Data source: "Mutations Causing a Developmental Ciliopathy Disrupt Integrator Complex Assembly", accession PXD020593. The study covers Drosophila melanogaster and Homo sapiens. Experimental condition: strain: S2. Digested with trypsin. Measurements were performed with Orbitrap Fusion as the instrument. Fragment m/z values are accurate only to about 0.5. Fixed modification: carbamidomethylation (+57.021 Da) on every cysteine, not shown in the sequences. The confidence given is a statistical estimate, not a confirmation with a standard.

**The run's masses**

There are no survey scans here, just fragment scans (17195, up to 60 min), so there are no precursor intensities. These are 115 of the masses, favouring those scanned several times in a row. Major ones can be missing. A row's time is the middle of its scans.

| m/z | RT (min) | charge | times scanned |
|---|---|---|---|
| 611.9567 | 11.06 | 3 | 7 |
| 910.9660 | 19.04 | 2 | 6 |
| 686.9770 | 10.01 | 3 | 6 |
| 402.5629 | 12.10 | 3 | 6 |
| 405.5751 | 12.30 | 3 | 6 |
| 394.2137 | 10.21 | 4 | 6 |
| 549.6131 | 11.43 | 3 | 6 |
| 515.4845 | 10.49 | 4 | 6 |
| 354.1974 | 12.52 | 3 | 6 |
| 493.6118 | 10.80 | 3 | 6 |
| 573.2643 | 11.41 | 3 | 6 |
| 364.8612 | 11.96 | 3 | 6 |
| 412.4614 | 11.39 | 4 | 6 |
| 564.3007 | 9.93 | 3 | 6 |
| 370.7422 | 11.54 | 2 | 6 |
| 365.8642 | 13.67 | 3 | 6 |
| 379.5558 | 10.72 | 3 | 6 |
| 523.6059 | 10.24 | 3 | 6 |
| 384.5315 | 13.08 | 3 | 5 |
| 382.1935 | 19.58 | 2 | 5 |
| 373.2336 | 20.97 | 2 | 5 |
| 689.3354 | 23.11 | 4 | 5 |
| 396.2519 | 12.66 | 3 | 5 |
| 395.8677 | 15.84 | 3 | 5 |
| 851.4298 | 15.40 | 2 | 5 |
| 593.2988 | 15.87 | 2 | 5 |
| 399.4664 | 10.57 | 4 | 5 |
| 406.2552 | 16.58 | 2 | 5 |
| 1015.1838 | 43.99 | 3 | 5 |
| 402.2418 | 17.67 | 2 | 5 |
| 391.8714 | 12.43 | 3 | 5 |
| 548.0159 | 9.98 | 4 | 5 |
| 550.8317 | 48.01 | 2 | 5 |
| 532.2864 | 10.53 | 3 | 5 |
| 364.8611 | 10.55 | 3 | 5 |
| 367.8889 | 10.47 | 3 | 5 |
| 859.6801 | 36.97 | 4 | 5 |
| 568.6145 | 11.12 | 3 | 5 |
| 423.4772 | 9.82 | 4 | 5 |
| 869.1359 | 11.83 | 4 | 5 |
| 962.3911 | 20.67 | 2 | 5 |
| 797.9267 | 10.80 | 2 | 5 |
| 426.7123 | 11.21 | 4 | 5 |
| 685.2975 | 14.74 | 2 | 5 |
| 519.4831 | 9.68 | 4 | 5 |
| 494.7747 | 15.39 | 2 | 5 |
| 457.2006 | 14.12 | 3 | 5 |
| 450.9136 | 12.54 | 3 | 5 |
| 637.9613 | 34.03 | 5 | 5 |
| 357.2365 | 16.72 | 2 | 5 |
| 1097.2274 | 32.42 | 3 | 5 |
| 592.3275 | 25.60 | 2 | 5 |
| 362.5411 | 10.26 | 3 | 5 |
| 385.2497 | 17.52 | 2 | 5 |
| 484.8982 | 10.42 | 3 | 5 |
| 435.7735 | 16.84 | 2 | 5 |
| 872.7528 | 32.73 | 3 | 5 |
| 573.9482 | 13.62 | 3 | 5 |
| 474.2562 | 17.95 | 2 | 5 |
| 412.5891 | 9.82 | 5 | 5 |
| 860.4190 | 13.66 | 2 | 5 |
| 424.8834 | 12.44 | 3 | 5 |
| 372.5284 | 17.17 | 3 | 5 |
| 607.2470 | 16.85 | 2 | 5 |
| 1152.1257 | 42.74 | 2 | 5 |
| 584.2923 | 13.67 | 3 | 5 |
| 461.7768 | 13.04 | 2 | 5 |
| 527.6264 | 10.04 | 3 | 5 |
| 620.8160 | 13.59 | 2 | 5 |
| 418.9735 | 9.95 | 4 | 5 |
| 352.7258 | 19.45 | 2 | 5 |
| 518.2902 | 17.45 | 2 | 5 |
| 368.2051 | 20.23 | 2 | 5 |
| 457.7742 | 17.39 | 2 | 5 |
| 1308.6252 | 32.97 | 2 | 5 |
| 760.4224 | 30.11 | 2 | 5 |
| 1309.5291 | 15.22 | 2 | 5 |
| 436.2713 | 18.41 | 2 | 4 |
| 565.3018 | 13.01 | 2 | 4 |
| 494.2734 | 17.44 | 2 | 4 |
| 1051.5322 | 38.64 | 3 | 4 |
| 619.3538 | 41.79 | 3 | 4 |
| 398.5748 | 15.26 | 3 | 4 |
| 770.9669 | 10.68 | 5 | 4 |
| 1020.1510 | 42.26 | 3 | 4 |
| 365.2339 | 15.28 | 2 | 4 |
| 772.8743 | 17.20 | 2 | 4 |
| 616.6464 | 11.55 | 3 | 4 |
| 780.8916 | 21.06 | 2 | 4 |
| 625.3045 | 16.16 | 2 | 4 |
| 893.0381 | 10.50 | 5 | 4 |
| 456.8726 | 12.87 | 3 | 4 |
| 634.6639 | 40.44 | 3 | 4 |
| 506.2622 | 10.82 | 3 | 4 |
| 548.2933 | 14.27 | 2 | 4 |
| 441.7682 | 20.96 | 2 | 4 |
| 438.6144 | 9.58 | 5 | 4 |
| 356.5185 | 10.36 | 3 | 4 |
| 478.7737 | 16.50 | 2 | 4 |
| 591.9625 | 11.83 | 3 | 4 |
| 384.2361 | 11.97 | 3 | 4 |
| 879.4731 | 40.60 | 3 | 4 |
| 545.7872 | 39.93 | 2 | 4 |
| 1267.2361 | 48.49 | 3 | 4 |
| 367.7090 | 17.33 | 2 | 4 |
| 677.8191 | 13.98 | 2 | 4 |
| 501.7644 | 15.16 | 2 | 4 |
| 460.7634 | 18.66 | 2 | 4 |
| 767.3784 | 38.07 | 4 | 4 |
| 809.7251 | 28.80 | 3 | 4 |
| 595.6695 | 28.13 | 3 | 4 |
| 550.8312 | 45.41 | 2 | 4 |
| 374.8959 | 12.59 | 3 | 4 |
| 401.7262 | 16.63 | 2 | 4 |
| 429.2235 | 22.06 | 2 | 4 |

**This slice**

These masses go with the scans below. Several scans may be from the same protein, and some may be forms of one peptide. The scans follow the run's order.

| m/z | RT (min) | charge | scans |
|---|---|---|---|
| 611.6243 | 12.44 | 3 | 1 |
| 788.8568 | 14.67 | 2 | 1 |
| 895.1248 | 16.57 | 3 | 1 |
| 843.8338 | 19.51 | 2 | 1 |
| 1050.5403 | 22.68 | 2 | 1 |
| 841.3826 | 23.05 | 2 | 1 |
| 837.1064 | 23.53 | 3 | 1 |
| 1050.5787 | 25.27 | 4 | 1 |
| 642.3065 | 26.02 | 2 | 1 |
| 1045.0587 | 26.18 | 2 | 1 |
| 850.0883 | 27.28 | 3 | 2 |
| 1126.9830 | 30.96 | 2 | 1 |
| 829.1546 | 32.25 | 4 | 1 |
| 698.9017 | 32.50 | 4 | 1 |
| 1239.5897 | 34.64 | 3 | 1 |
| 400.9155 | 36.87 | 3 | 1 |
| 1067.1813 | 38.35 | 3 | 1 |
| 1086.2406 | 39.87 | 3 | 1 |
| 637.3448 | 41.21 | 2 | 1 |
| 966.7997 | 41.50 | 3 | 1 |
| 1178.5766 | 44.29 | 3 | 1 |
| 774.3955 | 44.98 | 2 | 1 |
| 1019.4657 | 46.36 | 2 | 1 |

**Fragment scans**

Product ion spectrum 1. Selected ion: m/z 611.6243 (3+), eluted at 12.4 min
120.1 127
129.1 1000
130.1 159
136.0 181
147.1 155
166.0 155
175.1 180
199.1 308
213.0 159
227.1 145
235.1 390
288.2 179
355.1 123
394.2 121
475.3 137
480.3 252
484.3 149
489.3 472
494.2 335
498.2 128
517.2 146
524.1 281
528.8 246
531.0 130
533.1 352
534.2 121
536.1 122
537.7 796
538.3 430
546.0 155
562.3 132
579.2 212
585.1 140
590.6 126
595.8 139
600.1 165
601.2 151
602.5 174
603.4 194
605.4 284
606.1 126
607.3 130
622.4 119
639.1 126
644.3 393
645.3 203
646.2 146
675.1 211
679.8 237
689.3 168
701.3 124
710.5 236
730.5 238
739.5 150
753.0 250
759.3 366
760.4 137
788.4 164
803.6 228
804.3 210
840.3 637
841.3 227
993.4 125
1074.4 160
Peak annotations: y1 +R = 175.1, y4 +YVS = 524.1, y5 +D = 639.1, y7 +SN = 840.3, y8++ +H = 489.3, y9 +P = 1074.4, y9++ = 537.7, y11++ +CD = 675.1, y13++ +KE = 804.3, b2 +LL = 227.1, b3 +K = 355.1, b4 +E = 484.3, b5 +C = 644.3, b6 +D = 759.3, b8 +PH = 993.4, a2 = 199.1, immonium Y = 136.0, b5 13C = 645.3, b6 13C = 760.4, y7 13C = 841.3
Matches:
- LLKECDPHSNDYVSR 0.99
From: Eukaryotic translation initiation factor 3 subunit C (eIF3c, A1ZAX1)

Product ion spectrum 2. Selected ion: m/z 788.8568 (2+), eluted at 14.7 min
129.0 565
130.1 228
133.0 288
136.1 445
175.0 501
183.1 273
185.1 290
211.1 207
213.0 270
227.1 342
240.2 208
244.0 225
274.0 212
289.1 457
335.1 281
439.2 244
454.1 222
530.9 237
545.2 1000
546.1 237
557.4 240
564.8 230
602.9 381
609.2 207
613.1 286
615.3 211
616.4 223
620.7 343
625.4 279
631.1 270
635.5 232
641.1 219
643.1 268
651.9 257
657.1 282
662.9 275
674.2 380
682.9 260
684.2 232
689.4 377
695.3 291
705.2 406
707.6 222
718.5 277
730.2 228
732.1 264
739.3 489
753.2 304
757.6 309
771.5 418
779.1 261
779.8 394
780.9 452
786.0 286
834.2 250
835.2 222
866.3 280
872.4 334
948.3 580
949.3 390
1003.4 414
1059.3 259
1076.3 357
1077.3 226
Peak annotations: y1 +R = 175.0, y2 +C = 335.1, y4 +PI = 545.2, y5 +C = 705.2, y6 +E = 834.2, y7 +N = 948.3, y8 +Q = 1076.3, y9++ +Q = 602.9, y10++ +C = 682.9, y11++ +L = 739.3, b2 +VL = 213.0, b7 = 872.4, y8-NH3 = 1059.3, a2 = 185.1, precursor-H2O++ = 779.8, y4 13C = 546.1, y7 13C = 949.3, y8 13C = 1077.3
Matches:
- VLCQQNECPICR 0.99
From: RING-type E3 ubiquitin transferase (CG11414, Q8IGT4)

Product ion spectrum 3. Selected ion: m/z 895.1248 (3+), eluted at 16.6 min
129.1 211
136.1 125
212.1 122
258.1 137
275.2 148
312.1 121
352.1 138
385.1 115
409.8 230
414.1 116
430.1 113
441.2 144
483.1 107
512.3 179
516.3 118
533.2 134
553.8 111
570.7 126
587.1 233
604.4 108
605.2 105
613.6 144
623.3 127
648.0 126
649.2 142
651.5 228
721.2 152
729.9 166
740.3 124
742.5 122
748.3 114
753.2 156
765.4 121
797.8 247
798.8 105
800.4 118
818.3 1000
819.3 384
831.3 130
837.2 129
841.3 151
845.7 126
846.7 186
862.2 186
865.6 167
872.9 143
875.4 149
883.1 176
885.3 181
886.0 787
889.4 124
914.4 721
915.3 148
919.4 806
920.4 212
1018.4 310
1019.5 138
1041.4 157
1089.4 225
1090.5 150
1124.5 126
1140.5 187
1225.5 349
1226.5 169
Peak annotations: y5 = 533.2, y7 +ST = 721.2, y8 +P = 818.3, y8++ = 409.8, y9 +T = 919.4, y10 +V = 1018.4, y11 +A = 1089.4, y15++ = 729.9, y17++ +LT = 837.2, y18++ +P = 885.3, b4 = 430.1, b9 = 914.4, b12 +PLT = 1225.5, b16++ = 797.8, b18++ +AV = 883.1, b11 or b23++ = 1124.5, y8 13C = 819.3, b9 13C = 915.3, y9 13C = 920.4, y10 13C = 1019.5, y11 13C = 1090.5, b12 13C = 1226.5
Matches:
- ATTRPSQTAPLTPNSAAVTPSTPSSSR 0.90
From: Cathelicidin-like antimicrobial protein, isoform A (Camp, Q8MRA9)

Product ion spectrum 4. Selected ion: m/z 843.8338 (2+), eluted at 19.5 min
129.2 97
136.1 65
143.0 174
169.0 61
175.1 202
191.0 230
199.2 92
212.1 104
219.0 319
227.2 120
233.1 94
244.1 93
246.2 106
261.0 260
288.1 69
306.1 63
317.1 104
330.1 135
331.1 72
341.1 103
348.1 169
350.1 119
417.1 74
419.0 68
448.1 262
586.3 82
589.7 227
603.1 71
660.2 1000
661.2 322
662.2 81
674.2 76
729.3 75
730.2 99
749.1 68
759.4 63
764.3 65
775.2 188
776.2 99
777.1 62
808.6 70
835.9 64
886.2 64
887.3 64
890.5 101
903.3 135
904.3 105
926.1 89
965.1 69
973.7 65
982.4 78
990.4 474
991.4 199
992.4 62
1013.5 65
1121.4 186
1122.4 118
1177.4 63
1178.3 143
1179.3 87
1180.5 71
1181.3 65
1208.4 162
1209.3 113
Peak annotations: y1 +R = 175.1, y2 +A = 246.2, y3 +A = 317.1, y4 +M = 448.1, y6 +PD = 660.2, y7 +D = 775.2, y8 +Q = 903.3, y9 +S = 990.4, y10 +M = 1121.4, y11 +S = 1208.4, b2 +SM = 219.0, b3 +M = 350.1, y8-NH3 = 886.2, a2 = 191.0, y6 13C = 661.2, y7 13C = 776.2, y9 13C = 991.4, y10 13C = 1122.4, y11 13C = 1209.3
Matches:
- SMMESMSQDPDMAAR 0.99
From: Ubiquilin-like protein (Ubqn, Q9VWD9)

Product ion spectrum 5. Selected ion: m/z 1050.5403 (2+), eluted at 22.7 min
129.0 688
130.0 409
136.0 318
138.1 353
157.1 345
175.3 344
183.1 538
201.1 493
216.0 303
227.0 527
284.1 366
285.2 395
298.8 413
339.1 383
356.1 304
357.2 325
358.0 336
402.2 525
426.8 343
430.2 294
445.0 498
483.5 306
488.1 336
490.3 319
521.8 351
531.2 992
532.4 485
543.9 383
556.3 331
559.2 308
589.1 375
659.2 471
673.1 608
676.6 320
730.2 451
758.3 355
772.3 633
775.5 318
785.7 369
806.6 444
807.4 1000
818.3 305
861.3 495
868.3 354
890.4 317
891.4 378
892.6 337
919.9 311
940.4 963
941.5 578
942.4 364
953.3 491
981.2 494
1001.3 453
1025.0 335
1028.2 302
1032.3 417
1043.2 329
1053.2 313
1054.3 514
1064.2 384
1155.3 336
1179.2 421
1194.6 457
Peak annotations: y3 +QVR = 402.2, y4 +E = 531.2, y5 +Q = 659.2, y6 +L = 772.3, y8 +PA = 940.4, y13++ = 758.3, b2 +LL = 227.0, b5 +SSS = 488.1, y8 13C = 941.5
Matches:
- LLSSSPLM(+15.99)SNNPALQEQVR 0.99
From: Ubiquilin-like protein (Ubqn, Q9VWD9)

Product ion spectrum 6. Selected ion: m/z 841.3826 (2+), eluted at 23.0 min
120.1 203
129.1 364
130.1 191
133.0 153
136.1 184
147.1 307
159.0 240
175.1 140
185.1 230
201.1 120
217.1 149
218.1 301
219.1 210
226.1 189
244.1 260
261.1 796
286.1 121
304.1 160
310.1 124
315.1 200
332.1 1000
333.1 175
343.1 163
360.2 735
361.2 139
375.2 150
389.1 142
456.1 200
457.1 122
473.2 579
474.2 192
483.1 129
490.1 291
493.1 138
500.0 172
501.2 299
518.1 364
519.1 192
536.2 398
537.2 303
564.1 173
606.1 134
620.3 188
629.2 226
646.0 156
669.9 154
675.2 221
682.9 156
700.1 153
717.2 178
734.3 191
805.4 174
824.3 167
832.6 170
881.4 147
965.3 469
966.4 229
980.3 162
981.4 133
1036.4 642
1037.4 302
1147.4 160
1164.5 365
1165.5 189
Peak annotations: y1 +K = 147.1, y2 +N = 261.1, y3 +V = 360.2, y4 +I = 473.2, y5 +F = 620.3, y6 +N = 734.3, y7 +A = 805.4, y8 +C = 965.3, y9 +A = 1036.4, y10 +Q = 1164.5, b2 +CG = 218.1, b3 +N = 332.1, b4 +W = 518.1, b6 +QA = 717.2, y1-H2O = 129.1, y2-NH3 = 244.1, b3-NH3 = 315.1, b4-H2O = 500.0, b4-NH3 = 501.2, b5-NH3 = 629.2, b6-NH3 = 700.1, a1 = 133.0, a3 = 304.1, a4 = 490.1, precursor-H2O++ = 832.6, immonium F = 120.1, immonium W = 159.0, y3 13C = 361.2, y4 13C = 474.2, y8 13C = 966.4, y9 13C = 1037.4, y10 13C = 1165.5
Matches:
- CGNWQACANFIVNK 0.99
From: Eukaryotic translation initiation factor 3 subunit C (eIF3c, A1ZAX1)

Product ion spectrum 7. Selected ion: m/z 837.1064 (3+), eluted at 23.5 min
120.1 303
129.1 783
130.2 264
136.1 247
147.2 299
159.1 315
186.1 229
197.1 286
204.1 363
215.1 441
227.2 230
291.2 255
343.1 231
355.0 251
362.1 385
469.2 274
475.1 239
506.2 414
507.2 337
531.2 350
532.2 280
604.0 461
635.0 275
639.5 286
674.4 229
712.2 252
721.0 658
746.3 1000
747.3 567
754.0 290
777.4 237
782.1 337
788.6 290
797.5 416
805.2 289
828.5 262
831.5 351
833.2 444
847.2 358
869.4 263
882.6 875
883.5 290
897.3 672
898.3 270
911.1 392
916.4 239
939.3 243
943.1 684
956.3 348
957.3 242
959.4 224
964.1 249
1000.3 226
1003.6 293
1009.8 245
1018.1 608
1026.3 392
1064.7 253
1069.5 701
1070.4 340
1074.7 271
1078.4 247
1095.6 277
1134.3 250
Peak annotations: y1 +K = 147.2, y2 +G = 204.1, y3 +S = 291.2, y4 +A = 362.1, y5 +I = 475.1, y9 = 916.4, y10 +S = 1003.6, y14++ = 721.0, y15++ +I = 777.4, y17++ +PL = 882.6, b2 +TI = 215.1, b6 = 746.3, b8 +PL = 956.3, b9 +I = 1069.5, b10++ +H = 604.0, b11++ +A = 639.5, b13++ +ND = 754.0, b14++ +S = 797.5, b15++ +V = 847.2, b16++ +Q = 911.1, b18++ +VD = 1018.1, b19++ +I = 1074.7, y1-H2O = 129.1, b2-H2O = 197.1, a3 = 343.1, y2-H2O or b3++ = 186.1, b22+++ or b14-H2O++ = 788.6, immonium Y = 136.1, b6 13C = 747.3, b8 13C = 957.3, b9 13C = 1070.4
Matches:
- TIRYPDPLIHANDSVQVDIASGK 0.99
From: Small ribosomal subunit protein eS4 (RpS4, P41042)

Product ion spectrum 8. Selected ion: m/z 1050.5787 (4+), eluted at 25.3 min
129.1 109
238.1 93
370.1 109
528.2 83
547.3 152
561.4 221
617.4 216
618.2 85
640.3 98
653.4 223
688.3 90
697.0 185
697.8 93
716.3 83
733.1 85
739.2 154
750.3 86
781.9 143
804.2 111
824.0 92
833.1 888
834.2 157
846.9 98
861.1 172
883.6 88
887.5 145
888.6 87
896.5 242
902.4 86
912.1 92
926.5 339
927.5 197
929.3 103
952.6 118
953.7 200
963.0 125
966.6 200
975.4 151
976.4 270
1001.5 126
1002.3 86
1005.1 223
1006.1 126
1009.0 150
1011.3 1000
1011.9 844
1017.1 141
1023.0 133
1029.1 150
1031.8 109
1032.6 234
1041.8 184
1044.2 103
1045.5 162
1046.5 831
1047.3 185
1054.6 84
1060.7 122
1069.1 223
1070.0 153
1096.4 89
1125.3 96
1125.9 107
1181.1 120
Peak annotations: -
Matches: no peptide assigned

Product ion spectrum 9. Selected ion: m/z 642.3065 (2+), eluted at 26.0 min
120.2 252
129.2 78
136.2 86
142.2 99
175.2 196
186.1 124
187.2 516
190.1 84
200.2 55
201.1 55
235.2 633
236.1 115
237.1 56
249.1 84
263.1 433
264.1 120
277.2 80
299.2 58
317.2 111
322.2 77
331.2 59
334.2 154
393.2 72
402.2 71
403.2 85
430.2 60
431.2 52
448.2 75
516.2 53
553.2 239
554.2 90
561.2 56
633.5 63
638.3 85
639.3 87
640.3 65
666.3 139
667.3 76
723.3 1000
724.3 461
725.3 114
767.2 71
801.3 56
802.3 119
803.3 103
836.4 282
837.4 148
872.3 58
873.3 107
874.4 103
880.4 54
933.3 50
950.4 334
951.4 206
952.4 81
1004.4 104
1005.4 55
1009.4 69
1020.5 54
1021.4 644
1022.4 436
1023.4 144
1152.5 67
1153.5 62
Peak annotations: y1 +R = 175.2, y2 +F = 322.2, y3 +A = 393.2, y4 +C = 553.2, y5 +L = 666.3, y6 +G = 723.3, y7 +L = 836.4, y8 +N = 950.4, y9 +A = 1021.4, y10 +M = 1152.5, b2 +MM = 263.1, b3 +A = 334.2, b4 +N = 448.2, b5 +L = 561.2, y8-NH3 = 933.3, y9-NH3 = 1004.4, b4-H2O = 430.2, b8-H2O = 873.3, a2 = 235.2, precursor-H2O++ = 633.5, immonium F = 120.2, y4 13C = 554.2, y5 13C = 667.3, y6 13C = 724.3, y7 13C = 837.4, y8 13C = 951.4, y9-NH3 13C = 1005.4, y9 13C = 1022.4
Matches:
- MMANLGLCAFR 0.99
From: Eukaryotic translation initiation factor 3 subunit C (eIF3c, A1ZAX1)

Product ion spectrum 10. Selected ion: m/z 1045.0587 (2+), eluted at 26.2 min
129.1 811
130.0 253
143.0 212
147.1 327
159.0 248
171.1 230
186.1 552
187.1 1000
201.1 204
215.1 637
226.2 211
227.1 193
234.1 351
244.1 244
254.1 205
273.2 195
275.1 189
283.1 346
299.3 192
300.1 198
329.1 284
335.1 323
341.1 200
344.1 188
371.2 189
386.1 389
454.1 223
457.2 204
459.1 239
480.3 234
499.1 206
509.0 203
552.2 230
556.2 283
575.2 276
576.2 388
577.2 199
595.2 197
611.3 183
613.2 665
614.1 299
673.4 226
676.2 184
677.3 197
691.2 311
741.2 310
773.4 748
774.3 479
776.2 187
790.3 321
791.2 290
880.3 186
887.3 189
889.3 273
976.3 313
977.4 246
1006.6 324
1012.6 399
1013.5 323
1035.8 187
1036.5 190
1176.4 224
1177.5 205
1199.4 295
Peak annotations: y1 +K = 147.1, y2 +S = 234.1, y3 +T = 335.1, y6 +GAL = 576.2, y7 +D = 691.2, y8 +V = 790.3, y9 +V = 889.3, y10 +S = 976.3, y12 +SL = 1176.4, b2 +LS = 201.1, b4 +GQ = 386.1, b5 +L = 499.1, y1-H2O = 129.1, y8-NH3 = 773.4, b6-H2O = 552.2, y8-NH3 13C = 774.3, y10 13C = 977.4, y12 13C = 1177.5
Matches:
- LSGQLASQQSLSVVDGALTSK 0.99
From: Cathelicidin-like antimicrobial protein, isoform A (Camp, Q8MRA9)

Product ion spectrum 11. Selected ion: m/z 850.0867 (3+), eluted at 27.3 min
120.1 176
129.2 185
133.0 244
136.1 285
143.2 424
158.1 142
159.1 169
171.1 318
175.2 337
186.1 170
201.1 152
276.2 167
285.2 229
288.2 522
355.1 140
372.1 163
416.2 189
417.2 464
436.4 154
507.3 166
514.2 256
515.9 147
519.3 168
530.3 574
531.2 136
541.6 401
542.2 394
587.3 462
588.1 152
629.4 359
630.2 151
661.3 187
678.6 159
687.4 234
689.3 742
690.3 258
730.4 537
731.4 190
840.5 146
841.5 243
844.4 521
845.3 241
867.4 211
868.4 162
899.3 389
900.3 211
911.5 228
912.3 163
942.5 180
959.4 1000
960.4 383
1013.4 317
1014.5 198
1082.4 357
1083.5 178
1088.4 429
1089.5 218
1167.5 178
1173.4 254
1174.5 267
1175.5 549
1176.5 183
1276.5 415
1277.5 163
Peak annotations: y1 +R = 175.2, y2 +I = 288.2, y3 +E = 417.2, y4 +I = 530.3, y5 +V = 629.4, y6 +T = 730.4, y8 +N(+0.98)N = 959.4, y9 +E = 1088.4, y10 +S = 1175.5, y11 +T = 1276.5, b2 +AV = 171.1, b5 +YAH = 542.2, b6 +F = 689.3, b8 +PI = 899.3, b9 +N = 1013.4, b9++ = 507.3, b10 +C = 1173.4, b10++ = 587.3, b12++ +VT = 687.4, y1-NH3 = 158.1, y8-NH3 = 942.5, a2 = 143.2, a5 = 514.2, a6 = 661.3, immonium F = 120.1, immonium Y = 136.1, y4 13C = 531.2, y5 13C = 630.2, b6 13C = 690.3, y6 13C = 731.4, b8 13C = 900.3, b9 13C = 1014.5, y9 13C = 1089.5, y10 13C = 1176.5, y11 13C = 1277.5
Matches:
- AVYAHFPINCVTSEN(+0.98)NTVIEIR 0.60
- AVYAHFPINCVTSENN(+0.98)TVIEIR 0.35
From: Large ribosomal subunit protein uL6 (RpL9, P50882)

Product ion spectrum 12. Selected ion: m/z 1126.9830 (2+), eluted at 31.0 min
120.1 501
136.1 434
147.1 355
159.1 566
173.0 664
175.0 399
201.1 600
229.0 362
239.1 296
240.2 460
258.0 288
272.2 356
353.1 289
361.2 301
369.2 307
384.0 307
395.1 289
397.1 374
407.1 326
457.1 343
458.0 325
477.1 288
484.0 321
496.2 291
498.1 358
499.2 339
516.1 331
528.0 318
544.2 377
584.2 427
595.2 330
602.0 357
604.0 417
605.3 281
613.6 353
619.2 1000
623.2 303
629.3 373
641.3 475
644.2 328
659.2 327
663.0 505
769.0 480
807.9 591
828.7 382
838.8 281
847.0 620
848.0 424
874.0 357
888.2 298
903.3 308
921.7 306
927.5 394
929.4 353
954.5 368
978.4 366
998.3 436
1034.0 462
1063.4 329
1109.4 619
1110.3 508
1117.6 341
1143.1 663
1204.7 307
Peak annotations: y1 +R = 175.0, y3 +TM = 407.1, y5 +PD = 619.2, y8 +MNN = 978.4, y9 +M = 1109.4, b2 +SL = 201.1, b8 = 888.2, b5-NH3 = 544.2, b9-H2O = 998.3, a2 = 173.0, y9 13C = 1110.3
Matches:
- SLMDNPMVQQMMNNPDTMR 0.90
From: Ubiquilin-like protein (Ubqn, Q9VWD9)

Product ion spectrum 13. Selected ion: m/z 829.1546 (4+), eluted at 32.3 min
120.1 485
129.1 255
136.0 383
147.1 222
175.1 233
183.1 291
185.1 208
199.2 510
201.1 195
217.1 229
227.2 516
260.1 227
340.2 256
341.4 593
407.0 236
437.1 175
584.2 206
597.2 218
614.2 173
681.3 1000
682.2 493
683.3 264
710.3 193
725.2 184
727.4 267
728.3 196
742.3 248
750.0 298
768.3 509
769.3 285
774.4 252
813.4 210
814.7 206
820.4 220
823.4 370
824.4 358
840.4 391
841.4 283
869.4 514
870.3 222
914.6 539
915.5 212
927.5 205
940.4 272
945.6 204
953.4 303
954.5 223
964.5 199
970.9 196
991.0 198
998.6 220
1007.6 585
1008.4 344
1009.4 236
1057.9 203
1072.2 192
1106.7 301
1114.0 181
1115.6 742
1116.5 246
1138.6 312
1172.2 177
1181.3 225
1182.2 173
Peak annotations: y1 +R = 175.1, y3 +YV = 437.1, y4 +F = 584.2, y5 +P = 681.3, y5++ = 341.4, y6 +S = 768.3, y7 +T = 869.4, y8 +A = 940.4, y12++ = 750.0, y15++ +AEE = 914.6, y17++ +SV = 1007.6, y18++ +E = 1072.2, y19++ +S = 1115.6, b2 +LL = 227.2, b3 +L = 340.2, a2 = 199.2, immonium F = 120.1, immonium Y = 136.0, y5 13C = 682.2, y6 13C = 769.3, y7 13C = 870.3
Matches:
- LLLANADIIM(+15.99)SESVAEEHEEYATSPFYVR 0.99
From: Eukaryotic translation initiation factor 3 subunit C (eIF3c, A1ZAX1)

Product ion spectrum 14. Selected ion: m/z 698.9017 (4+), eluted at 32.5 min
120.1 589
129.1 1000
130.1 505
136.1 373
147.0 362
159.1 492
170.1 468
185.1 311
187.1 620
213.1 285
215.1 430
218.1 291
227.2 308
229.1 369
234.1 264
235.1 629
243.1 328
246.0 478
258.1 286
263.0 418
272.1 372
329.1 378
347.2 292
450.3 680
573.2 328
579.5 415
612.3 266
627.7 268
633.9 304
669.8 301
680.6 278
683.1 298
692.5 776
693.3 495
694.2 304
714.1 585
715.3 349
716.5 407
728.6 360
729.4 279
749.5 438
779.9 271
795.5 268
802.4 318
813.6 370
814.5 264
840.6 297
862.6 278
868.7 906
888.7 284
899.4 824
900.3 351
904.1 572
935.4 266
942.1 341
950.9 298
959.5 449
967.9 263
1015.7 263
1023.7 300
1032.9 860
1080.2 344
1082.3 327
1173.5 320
Peak annotations: y1 +K = 147.0, y5 = 573.2, y8 +PQH = 935.4, y16++ = 868.7, y16+++ = 579.5, y17++ +A = 904.1, y18++ +Q = 967.9, y19++ +E = 1032.9, y20++ +V = 1082.3, b2 +NM = 246.0, b3 +T = 347.2, y1-H2O = 129.1, b6-H2O = 612.3, a2 = 218.1
Matches:
- NMTLGLVEQAPLLHLGVAPQHLSLLK 0.90
From: Cathelicidin-like antimicrobial protein, isoform A (Camp, Q8MRA9)

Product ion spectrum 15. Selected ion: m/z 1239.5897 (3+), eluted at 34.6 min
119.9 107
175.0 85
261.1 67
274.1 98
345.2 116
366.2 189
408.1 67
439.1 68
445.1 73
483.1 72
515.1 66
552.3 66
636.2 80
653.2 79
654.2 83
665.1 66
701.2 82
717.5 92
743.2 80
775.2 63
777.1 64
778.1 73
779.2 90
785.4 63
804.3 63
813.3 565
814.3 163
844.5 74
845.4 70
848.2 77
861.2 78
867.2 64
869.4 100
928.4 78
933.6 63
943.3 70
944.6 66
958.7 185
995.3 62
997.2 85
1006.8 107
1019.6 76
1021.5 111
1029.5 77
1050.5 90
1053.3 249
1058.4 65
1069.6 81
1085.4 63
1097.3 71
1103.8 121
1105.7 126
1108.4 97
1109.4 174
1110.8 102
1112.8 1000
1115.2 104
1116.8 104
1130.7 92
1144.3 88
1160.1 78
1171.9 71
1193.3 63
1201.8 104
Peak annotations: y1 +R = 175.0, y2 +V = 274.1, y7 = 813.3, y8 +D = 928.4, y9 +T = 1029.5, y15++ = 869.4, b4 = 439.1, b5 +L = 552.3, b6 +T = 653.2, b6-NH3 = 636.2, b10-H2O = 1085.4, immonium F = 119.9, y7 13C = 814.3
Matches:
- LPNNLTFTN(+0.98)SLGESYDIVPSPYTYTDPPDTEVR 0.60
- LPNN(+0.98)LTFTNSLGESYDIVPSPYTYTDPPDTEVR 0.10
- LPNNLTFTNSLGESYDIVPSPYTYTDPPDTEVR isolated at M+1 0.10
- LPN(+0.98)NLTFTNSLGESYDIVPSPYTYTDPPDTEVR 0.10
From: RING-type E3 ubiquitin transferase (CG11414, Q8IGT4)

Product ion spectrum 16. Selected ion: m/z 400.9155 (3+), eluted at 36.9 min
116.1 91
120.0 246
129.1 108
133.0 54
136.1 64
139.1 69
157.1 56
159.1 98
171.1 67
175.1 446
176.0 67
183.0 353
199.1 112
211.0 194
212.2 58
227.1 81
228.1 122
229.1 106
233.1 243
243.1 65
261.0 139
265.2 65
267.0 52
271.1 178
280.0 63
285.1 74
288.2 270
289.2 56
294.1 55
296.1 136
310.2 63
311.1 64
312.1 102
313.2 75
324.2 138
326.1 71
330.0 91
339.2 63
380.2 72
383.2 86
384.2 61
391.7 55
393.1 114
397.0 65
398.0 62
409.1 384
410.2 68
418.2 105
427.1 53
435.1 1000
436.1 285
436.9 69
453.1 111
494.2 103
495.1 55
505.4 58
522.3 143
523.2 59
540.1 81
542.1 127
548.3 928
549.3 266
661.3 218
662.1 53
Peak annotations: y1 +R = 175.1, y2 +L = 288.2, y3 +F = 435.1, y4 +I = 548.3, y5 +L = 661.3, b3 +ESL = 330.0, b4 +P = 427.1, y3-NH3 = 418.2, b3-H2O = 312.1, b4-H2O = 409.1, y2-NH3 or b5++ = 271.1, immonium F = 120.0, b4-H2O 13C = 410.2, y4 13C = 549.3, y5 13C = 662.1
Matches:
- ESLPLLIFLR 0.99
From: Small ribosomal subunit protein eS4 (RpS4, P41042)

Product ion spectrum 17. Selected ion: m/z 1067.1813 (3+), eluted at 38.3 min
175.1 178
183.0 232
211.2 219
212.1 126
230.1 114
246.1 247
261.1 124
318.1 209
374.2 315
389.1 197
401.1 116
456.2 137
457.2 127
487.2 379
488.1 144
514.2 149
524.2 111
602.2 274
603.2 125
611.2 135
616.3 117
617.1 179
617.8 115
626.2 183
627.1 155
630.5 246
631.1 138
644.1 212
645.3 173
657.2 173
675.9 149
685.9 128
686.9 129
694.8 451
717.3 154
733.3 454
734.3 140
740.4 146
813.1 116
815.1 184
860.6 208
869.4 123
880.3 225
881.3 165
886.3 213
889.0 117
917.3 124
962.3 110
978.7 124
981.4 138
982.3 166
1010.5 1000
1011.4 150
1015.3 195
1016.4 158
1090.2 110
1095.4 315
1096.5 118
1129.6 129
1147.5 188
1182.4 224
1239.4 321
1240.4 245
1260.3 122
Peak annotations: y1 +R = 175.1, y2 +A = 246.1, y3 +Q = 374.2, y4 +L = 487.2, y5 +D = 602.2, y6 +M = 733.3, y7 +F = 880.3, y8 +T = 981.4, y9 +N = 1095.4, y10 +S = 1182.4, y11 +G = 1239.4, b2 +QT = 230.1, b8 = 886.3, b11 +FGG = 1147.5, b14++ +LAG = 694.8, b17++ +MEA = 860.6, b4-H2O = 456.2, b6-H2O = 626.2, y4 13C = 488.1, y5 13C = 603.2, y6 13C = 734.3, y9 13C = 1096.5, y11 13C = 1240.4
Matches:
- QTPFGLNQFGGLAGMEALGAGSNTFMDLQAR 0.99
From: Ubiquilin-like protein (Ubqn, Q9VWD9)

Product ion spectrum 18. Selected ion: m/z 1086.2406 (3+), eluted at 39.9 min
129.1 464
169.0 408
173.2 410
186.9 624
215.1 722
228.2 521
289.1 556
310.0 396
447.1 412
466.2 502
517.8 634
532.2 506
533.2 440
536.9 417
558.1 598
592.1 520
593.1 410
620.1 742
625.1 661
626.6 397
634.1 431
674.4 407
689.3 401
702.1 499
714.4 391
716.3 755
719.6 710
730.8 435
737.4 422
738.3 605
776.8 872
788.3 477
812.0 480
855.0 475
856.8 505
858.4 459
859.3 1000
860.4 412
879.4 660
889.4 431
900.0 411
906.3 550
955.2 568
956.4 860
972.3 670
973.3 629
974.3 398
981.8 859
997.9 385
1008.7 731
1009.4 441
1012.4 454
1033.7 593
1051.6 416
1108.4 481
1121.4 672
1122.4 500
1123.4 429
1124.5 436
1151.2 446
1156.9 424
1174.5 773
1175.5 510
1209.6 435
Peak annotations: y3 +AAK = 289.1, y5 +SA = 447.1, y8 +GVI = 716.3, y9 +Y = 879.4, y11 +LE = 1121.4, y23++ = 1174.5, y24++ +A = 1209.6, b16++ = 776.8, b20++ = 1012.4, y11 13C = 1122.4
Matches:
- SGFSPLHLAAQGGNVDMVQLLLEYGVISAAAK 0.90
From: Ankyrin (Ank, Q24241)

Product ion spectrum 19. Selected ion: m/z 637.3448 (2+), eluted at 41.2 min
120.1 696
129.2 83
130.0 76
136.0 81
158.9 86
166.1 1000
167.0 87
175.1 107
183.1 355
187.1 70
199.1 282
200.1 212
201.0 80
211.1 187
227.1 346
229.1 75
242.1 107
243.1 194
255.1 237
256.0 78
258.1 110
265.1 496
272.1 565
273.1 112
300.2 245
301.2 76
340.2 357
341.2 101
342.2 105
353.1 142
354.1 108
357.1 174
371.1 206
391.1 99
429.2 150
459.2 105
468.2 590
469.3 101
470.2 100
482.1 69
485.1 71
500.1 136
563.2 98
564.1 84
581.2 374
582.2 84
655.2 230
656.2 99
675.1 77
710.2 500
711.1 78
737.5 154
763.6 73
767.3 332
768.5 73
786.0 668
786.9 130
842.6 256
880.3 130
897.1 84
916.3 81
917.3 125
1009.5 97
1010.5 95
Peak annotations: y1 +F = 166.1, y2 +V = 265.1, b2 +WL = 300.2, b6 = 767.3, b7 +L = 880.3, b8 +E = 1009.5, a2 = 272.1, a4 = 482.1, immonium F = 120.1
Matches:
- WLPIEQLEVF 0.98
From: tRNA selenocysteine-associated protein 1 (Secp43, Q8SXG7)

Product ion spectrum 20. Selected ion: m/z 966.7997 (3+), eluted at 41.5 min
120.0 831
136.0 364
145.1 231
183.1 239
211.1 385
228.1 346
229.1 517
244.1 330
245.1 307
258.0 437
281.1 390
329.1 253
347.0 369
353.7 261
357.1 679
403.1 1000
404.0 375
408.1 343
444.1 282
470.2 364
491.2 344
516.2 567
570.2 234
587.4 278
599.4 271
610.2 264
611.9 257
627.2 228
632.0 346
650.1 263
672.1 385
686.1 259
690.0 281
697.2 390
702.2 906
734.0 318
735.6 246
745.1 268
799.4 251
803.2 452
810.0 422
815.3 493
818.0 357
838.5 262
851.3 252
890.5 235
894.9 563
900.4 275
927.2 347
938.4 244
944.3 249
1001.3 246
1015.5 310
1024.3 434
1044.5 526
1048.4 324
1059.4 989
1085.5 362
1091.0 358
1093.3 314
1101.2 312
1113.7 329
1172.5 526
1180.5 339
Peak annotations: y2++ +NR = 145.1, y4 +GG = 403.1, y5 +I = 516.2, y7 +DA = 702.2, y8 +I = 815.3, y8++ = 408.1, y9 +E = 944.3, y10 +D = 1059.4, y11 +I = 1172.5, y16++ = 894.9, y17++ +S = 938.4, y19++ +GY = 1048.4, b2 +EV = 229.1, b4 +FD = 491.2, b7 +QAI = 803.2, b13++ = 734.0, y3-NH3 = 329.1, y6-NH3 = 570.2, immonium F = 120.0, immonium Y = 136.0, y4 13C = 404.0
Matches:
- EVFDQAIGYSPCVLFIDEIDAIGGNR 0.99
From: Smallminded, isoform A (smid, Q9VS62)

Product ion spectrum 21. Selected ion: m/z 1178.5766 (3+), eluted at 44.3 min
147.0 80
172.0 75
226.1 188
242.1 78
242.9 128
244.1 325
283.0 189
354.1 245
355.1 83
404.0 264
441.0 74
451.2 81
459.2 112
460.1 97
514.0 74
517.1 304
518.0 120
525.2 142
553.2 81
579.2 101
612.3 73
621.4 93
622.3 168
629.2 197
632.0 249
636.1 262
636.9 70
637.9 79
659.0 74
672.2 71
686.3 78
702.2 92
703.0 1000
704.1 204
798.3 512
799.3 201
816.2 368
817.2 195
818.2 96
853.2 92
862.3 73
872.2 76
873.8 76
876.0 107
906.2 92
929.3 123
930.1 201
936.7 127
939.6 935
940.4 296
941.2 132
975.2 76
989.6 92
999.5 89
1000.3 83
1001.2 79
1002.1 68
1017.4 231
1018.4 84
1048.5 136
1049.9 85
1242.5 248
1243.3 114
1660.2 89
Peak annotations: y1 +K = 147.0, y2 +P = 244.1, y6 = 629.2, y9 +PQY = 1017.4, y11 +PQ = 1242.5, y14++ +PQQ = 798.3, y15++ +Q = 862.3, y17++ +PG = 939.6, b3 +(+42.01)-MDD = 404.0, b4 +L = 517.1, b5 +D = 632.0, b6 +A = 703.0, b7 +L = 816.2, b8 +L = 929.3, b17++ = 906.2, y2-H2O = 226.1, y3-H2O = 354.1, y6-NH3 = 612.3, y3-H2O 13C = 355.1, b4 13C = 518.0, b6 13C = 704.1, b7 13C = 817.2, y11 13C = 1243.3
Matches:
- (+42.01)-MDDLDALLADLQNSVPGQPQQPQPQYGTVQPK 0.99
From: SD04793p (Pax, Q8MQX3)

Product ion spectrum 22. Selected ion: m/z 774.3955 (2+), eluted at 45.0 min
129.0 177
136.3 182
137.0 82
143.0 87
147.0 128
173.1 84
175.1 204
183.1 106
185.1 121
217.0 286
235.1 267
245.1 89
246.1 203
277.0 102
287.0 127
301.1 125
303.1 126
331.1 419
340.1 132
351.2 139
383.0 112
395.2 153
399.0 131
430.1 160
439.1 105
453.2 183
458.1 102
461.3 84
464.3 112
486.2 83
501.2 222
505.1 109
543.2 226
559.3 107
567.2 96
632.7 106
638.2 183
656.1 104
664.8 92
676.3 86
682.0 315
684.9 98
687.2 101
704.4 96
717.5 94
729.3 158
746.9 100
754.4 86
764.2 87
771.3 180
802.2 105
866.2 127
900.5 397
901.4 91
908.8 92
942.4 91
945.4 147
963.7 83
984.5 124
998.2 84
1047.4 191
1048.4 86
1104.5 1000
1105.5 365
Peak annotations: -
Matches: no peptide assigned

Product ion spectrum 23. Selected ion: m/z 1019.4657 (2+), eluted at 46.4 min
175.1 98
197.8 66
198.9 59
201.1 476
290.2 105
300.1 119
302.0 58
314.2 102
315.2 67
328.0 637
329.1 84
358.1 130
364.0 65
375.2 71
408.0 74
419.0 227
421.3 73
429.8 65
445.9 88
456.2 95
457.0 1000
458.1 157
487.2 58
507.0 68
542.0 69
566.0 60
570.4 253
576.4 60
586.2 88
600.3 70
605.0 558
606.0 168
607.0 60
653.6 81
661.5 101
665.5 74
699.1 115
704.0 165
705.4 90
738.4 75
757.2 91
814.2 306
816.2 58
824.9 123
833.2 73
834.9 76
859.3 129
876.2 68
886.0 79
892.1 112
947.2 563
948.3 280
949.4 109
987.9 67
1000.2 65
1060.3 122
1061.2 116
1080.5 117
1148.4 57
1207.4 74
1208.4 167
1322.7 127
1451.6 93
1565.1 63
Peak annotations: y1 +R = 175.1, y2 +D = 290.2, y3 +E = 419.0, y4 +W = 605.0, y5 +V = 704.0, y6 +E = 833.2, y7 +N = 947.2, y8 +I = 1060.3, y9 +F = 1207.4, y10 +D = 1322.7, y10++ = 661.5, y11 +E = 1451.6, y6-NH3 = 816.2, b4-H2O = 456.2, b6-NH3 = 699.1, a4 = 445.9, y4 13C = 606.0, y7 13C = 948.3
Matches:
- CLAELEDFINEVWEDR 0.99
From: Eukaryotic translation initiation factor 3 subunit C (eIF3c, A1ZAX1)

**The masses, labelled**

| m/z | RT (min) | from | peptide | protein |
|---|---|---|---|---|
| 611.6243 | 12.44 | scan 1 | LLKECDPHSNDYVSR | eIF3c |
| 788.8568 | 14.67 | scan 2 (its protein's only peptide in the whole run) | VLCQQNECPICR | RING-type E3 ubiquitin transferase (Q8IGT4) (rests on one peptide) |
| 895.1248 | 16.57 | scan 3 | ATTRPSQTAPLTPNSAAVTPSTPSSSR | Camp |
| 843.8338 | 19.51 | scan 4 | SMMESMSQDPDMAAR | Ubqn |
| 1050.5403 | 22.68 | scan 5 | LLSSSPLM(+15.99)SNNPALQEQVR | Ubqn |
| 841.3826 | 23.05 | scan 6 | CGNWQACANFIVNK | eIF3c |
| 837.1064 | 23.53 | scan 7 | TIRYPDPLIHANDSVQVDIASGK | RpS4 |
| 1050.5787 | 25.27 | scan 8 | unknown | - |
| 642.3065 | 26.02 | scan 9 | MMANLGLCAFR | eIF3c |
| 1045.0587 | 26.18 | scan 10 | LSGQLASQQSLSVVDGALTSK | Camp |
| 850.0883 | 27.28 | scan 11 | AVYAHFPINCVTSEN(+0.98)NTVIEIR (site uncertain) | RpL9 |
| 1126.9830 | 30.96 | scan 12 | SLMDNPMVQQMMNNPDTMR | Ubqn |
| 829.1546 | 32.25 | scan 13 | LLLANADIIM(+15.99)SESVAEEHEEYATSPFYVR | eIF3c |
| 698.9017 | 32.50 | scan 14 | NMTLGLVEQAPLLHLGVAPQHLSLLK | Camp |
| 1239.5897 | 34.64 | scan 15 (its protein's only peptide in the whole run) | LPNNLTFTN(+0.98)SLGESYDIVPSPYTYTDPPDTEVR (uncertain) | RING-type E3 ubiquitin transferase (Q8IGT4) (rests on one peptide) |
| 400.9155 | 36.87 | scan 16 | ESLPLLIFLR | RpS4 |
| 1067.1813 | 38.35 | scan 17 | QTPFGLNQFGGLAGMEALGAGSNTFMDLQAR | Ubqn |
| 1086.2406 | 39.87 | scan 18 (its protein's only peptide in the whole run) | SGFSPLHLAAQGGNVDMVQLLLEYGVISAAAK | Ank (rests on one peptide) |
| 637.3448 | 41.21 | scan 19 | WLPIEQLEVF | Secp43 |
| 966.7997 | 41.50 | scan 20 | EVFDQAIGYSPCVLFIDEIDAIGGNR | smid |
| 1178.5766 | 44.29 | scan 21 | (+42.01)-MDDLDALLADLQNSVPGQPQQPQPQYGTVQPK | Pax |
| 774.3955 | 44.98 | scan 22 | unknown | - |
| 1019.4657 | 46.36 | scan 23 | CLAELEDFINEVWEDR | eIF3c |

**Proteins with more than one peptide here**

- Scans 1, 6, 9, 13 and 23: 5 peptides of Eukaryotic translation initiation factor 3 subunit C (eIF3c, A1ZAX1). These scans cover residues 107-122, 390-418, 435-449, 578-588 and 712-725 of its 910 residues.
- Scans 2 and 15: 2 peptides of RING-type E3 ubiquitin transferase (CG11414, Q8IGT4). These scans cover residues 77-88 and 702-734 of its 867 residues.
- Scans 3, 10 and 14: 3 peptides of Cathelicidin-like antimicrobial protein, isoform A (Camp, Q8MRA9). These scans cover residues 145-171, 209-234 and 430-450 of its 518 residues.
- Scans 4, 5, 12 and 17: 4 peptides of Ubiquilin-like protein (Ubqn, Q9VWD9). These scans cover residues 97-127, 141-159 and 337-370 of its 547 residues.
- Scans 7 and 16: 2 peptides of Small ribosomal subunit protein eS4 (RpS4, P41042). These scans cover residues 40-49 and 146-168 of its 261 residues.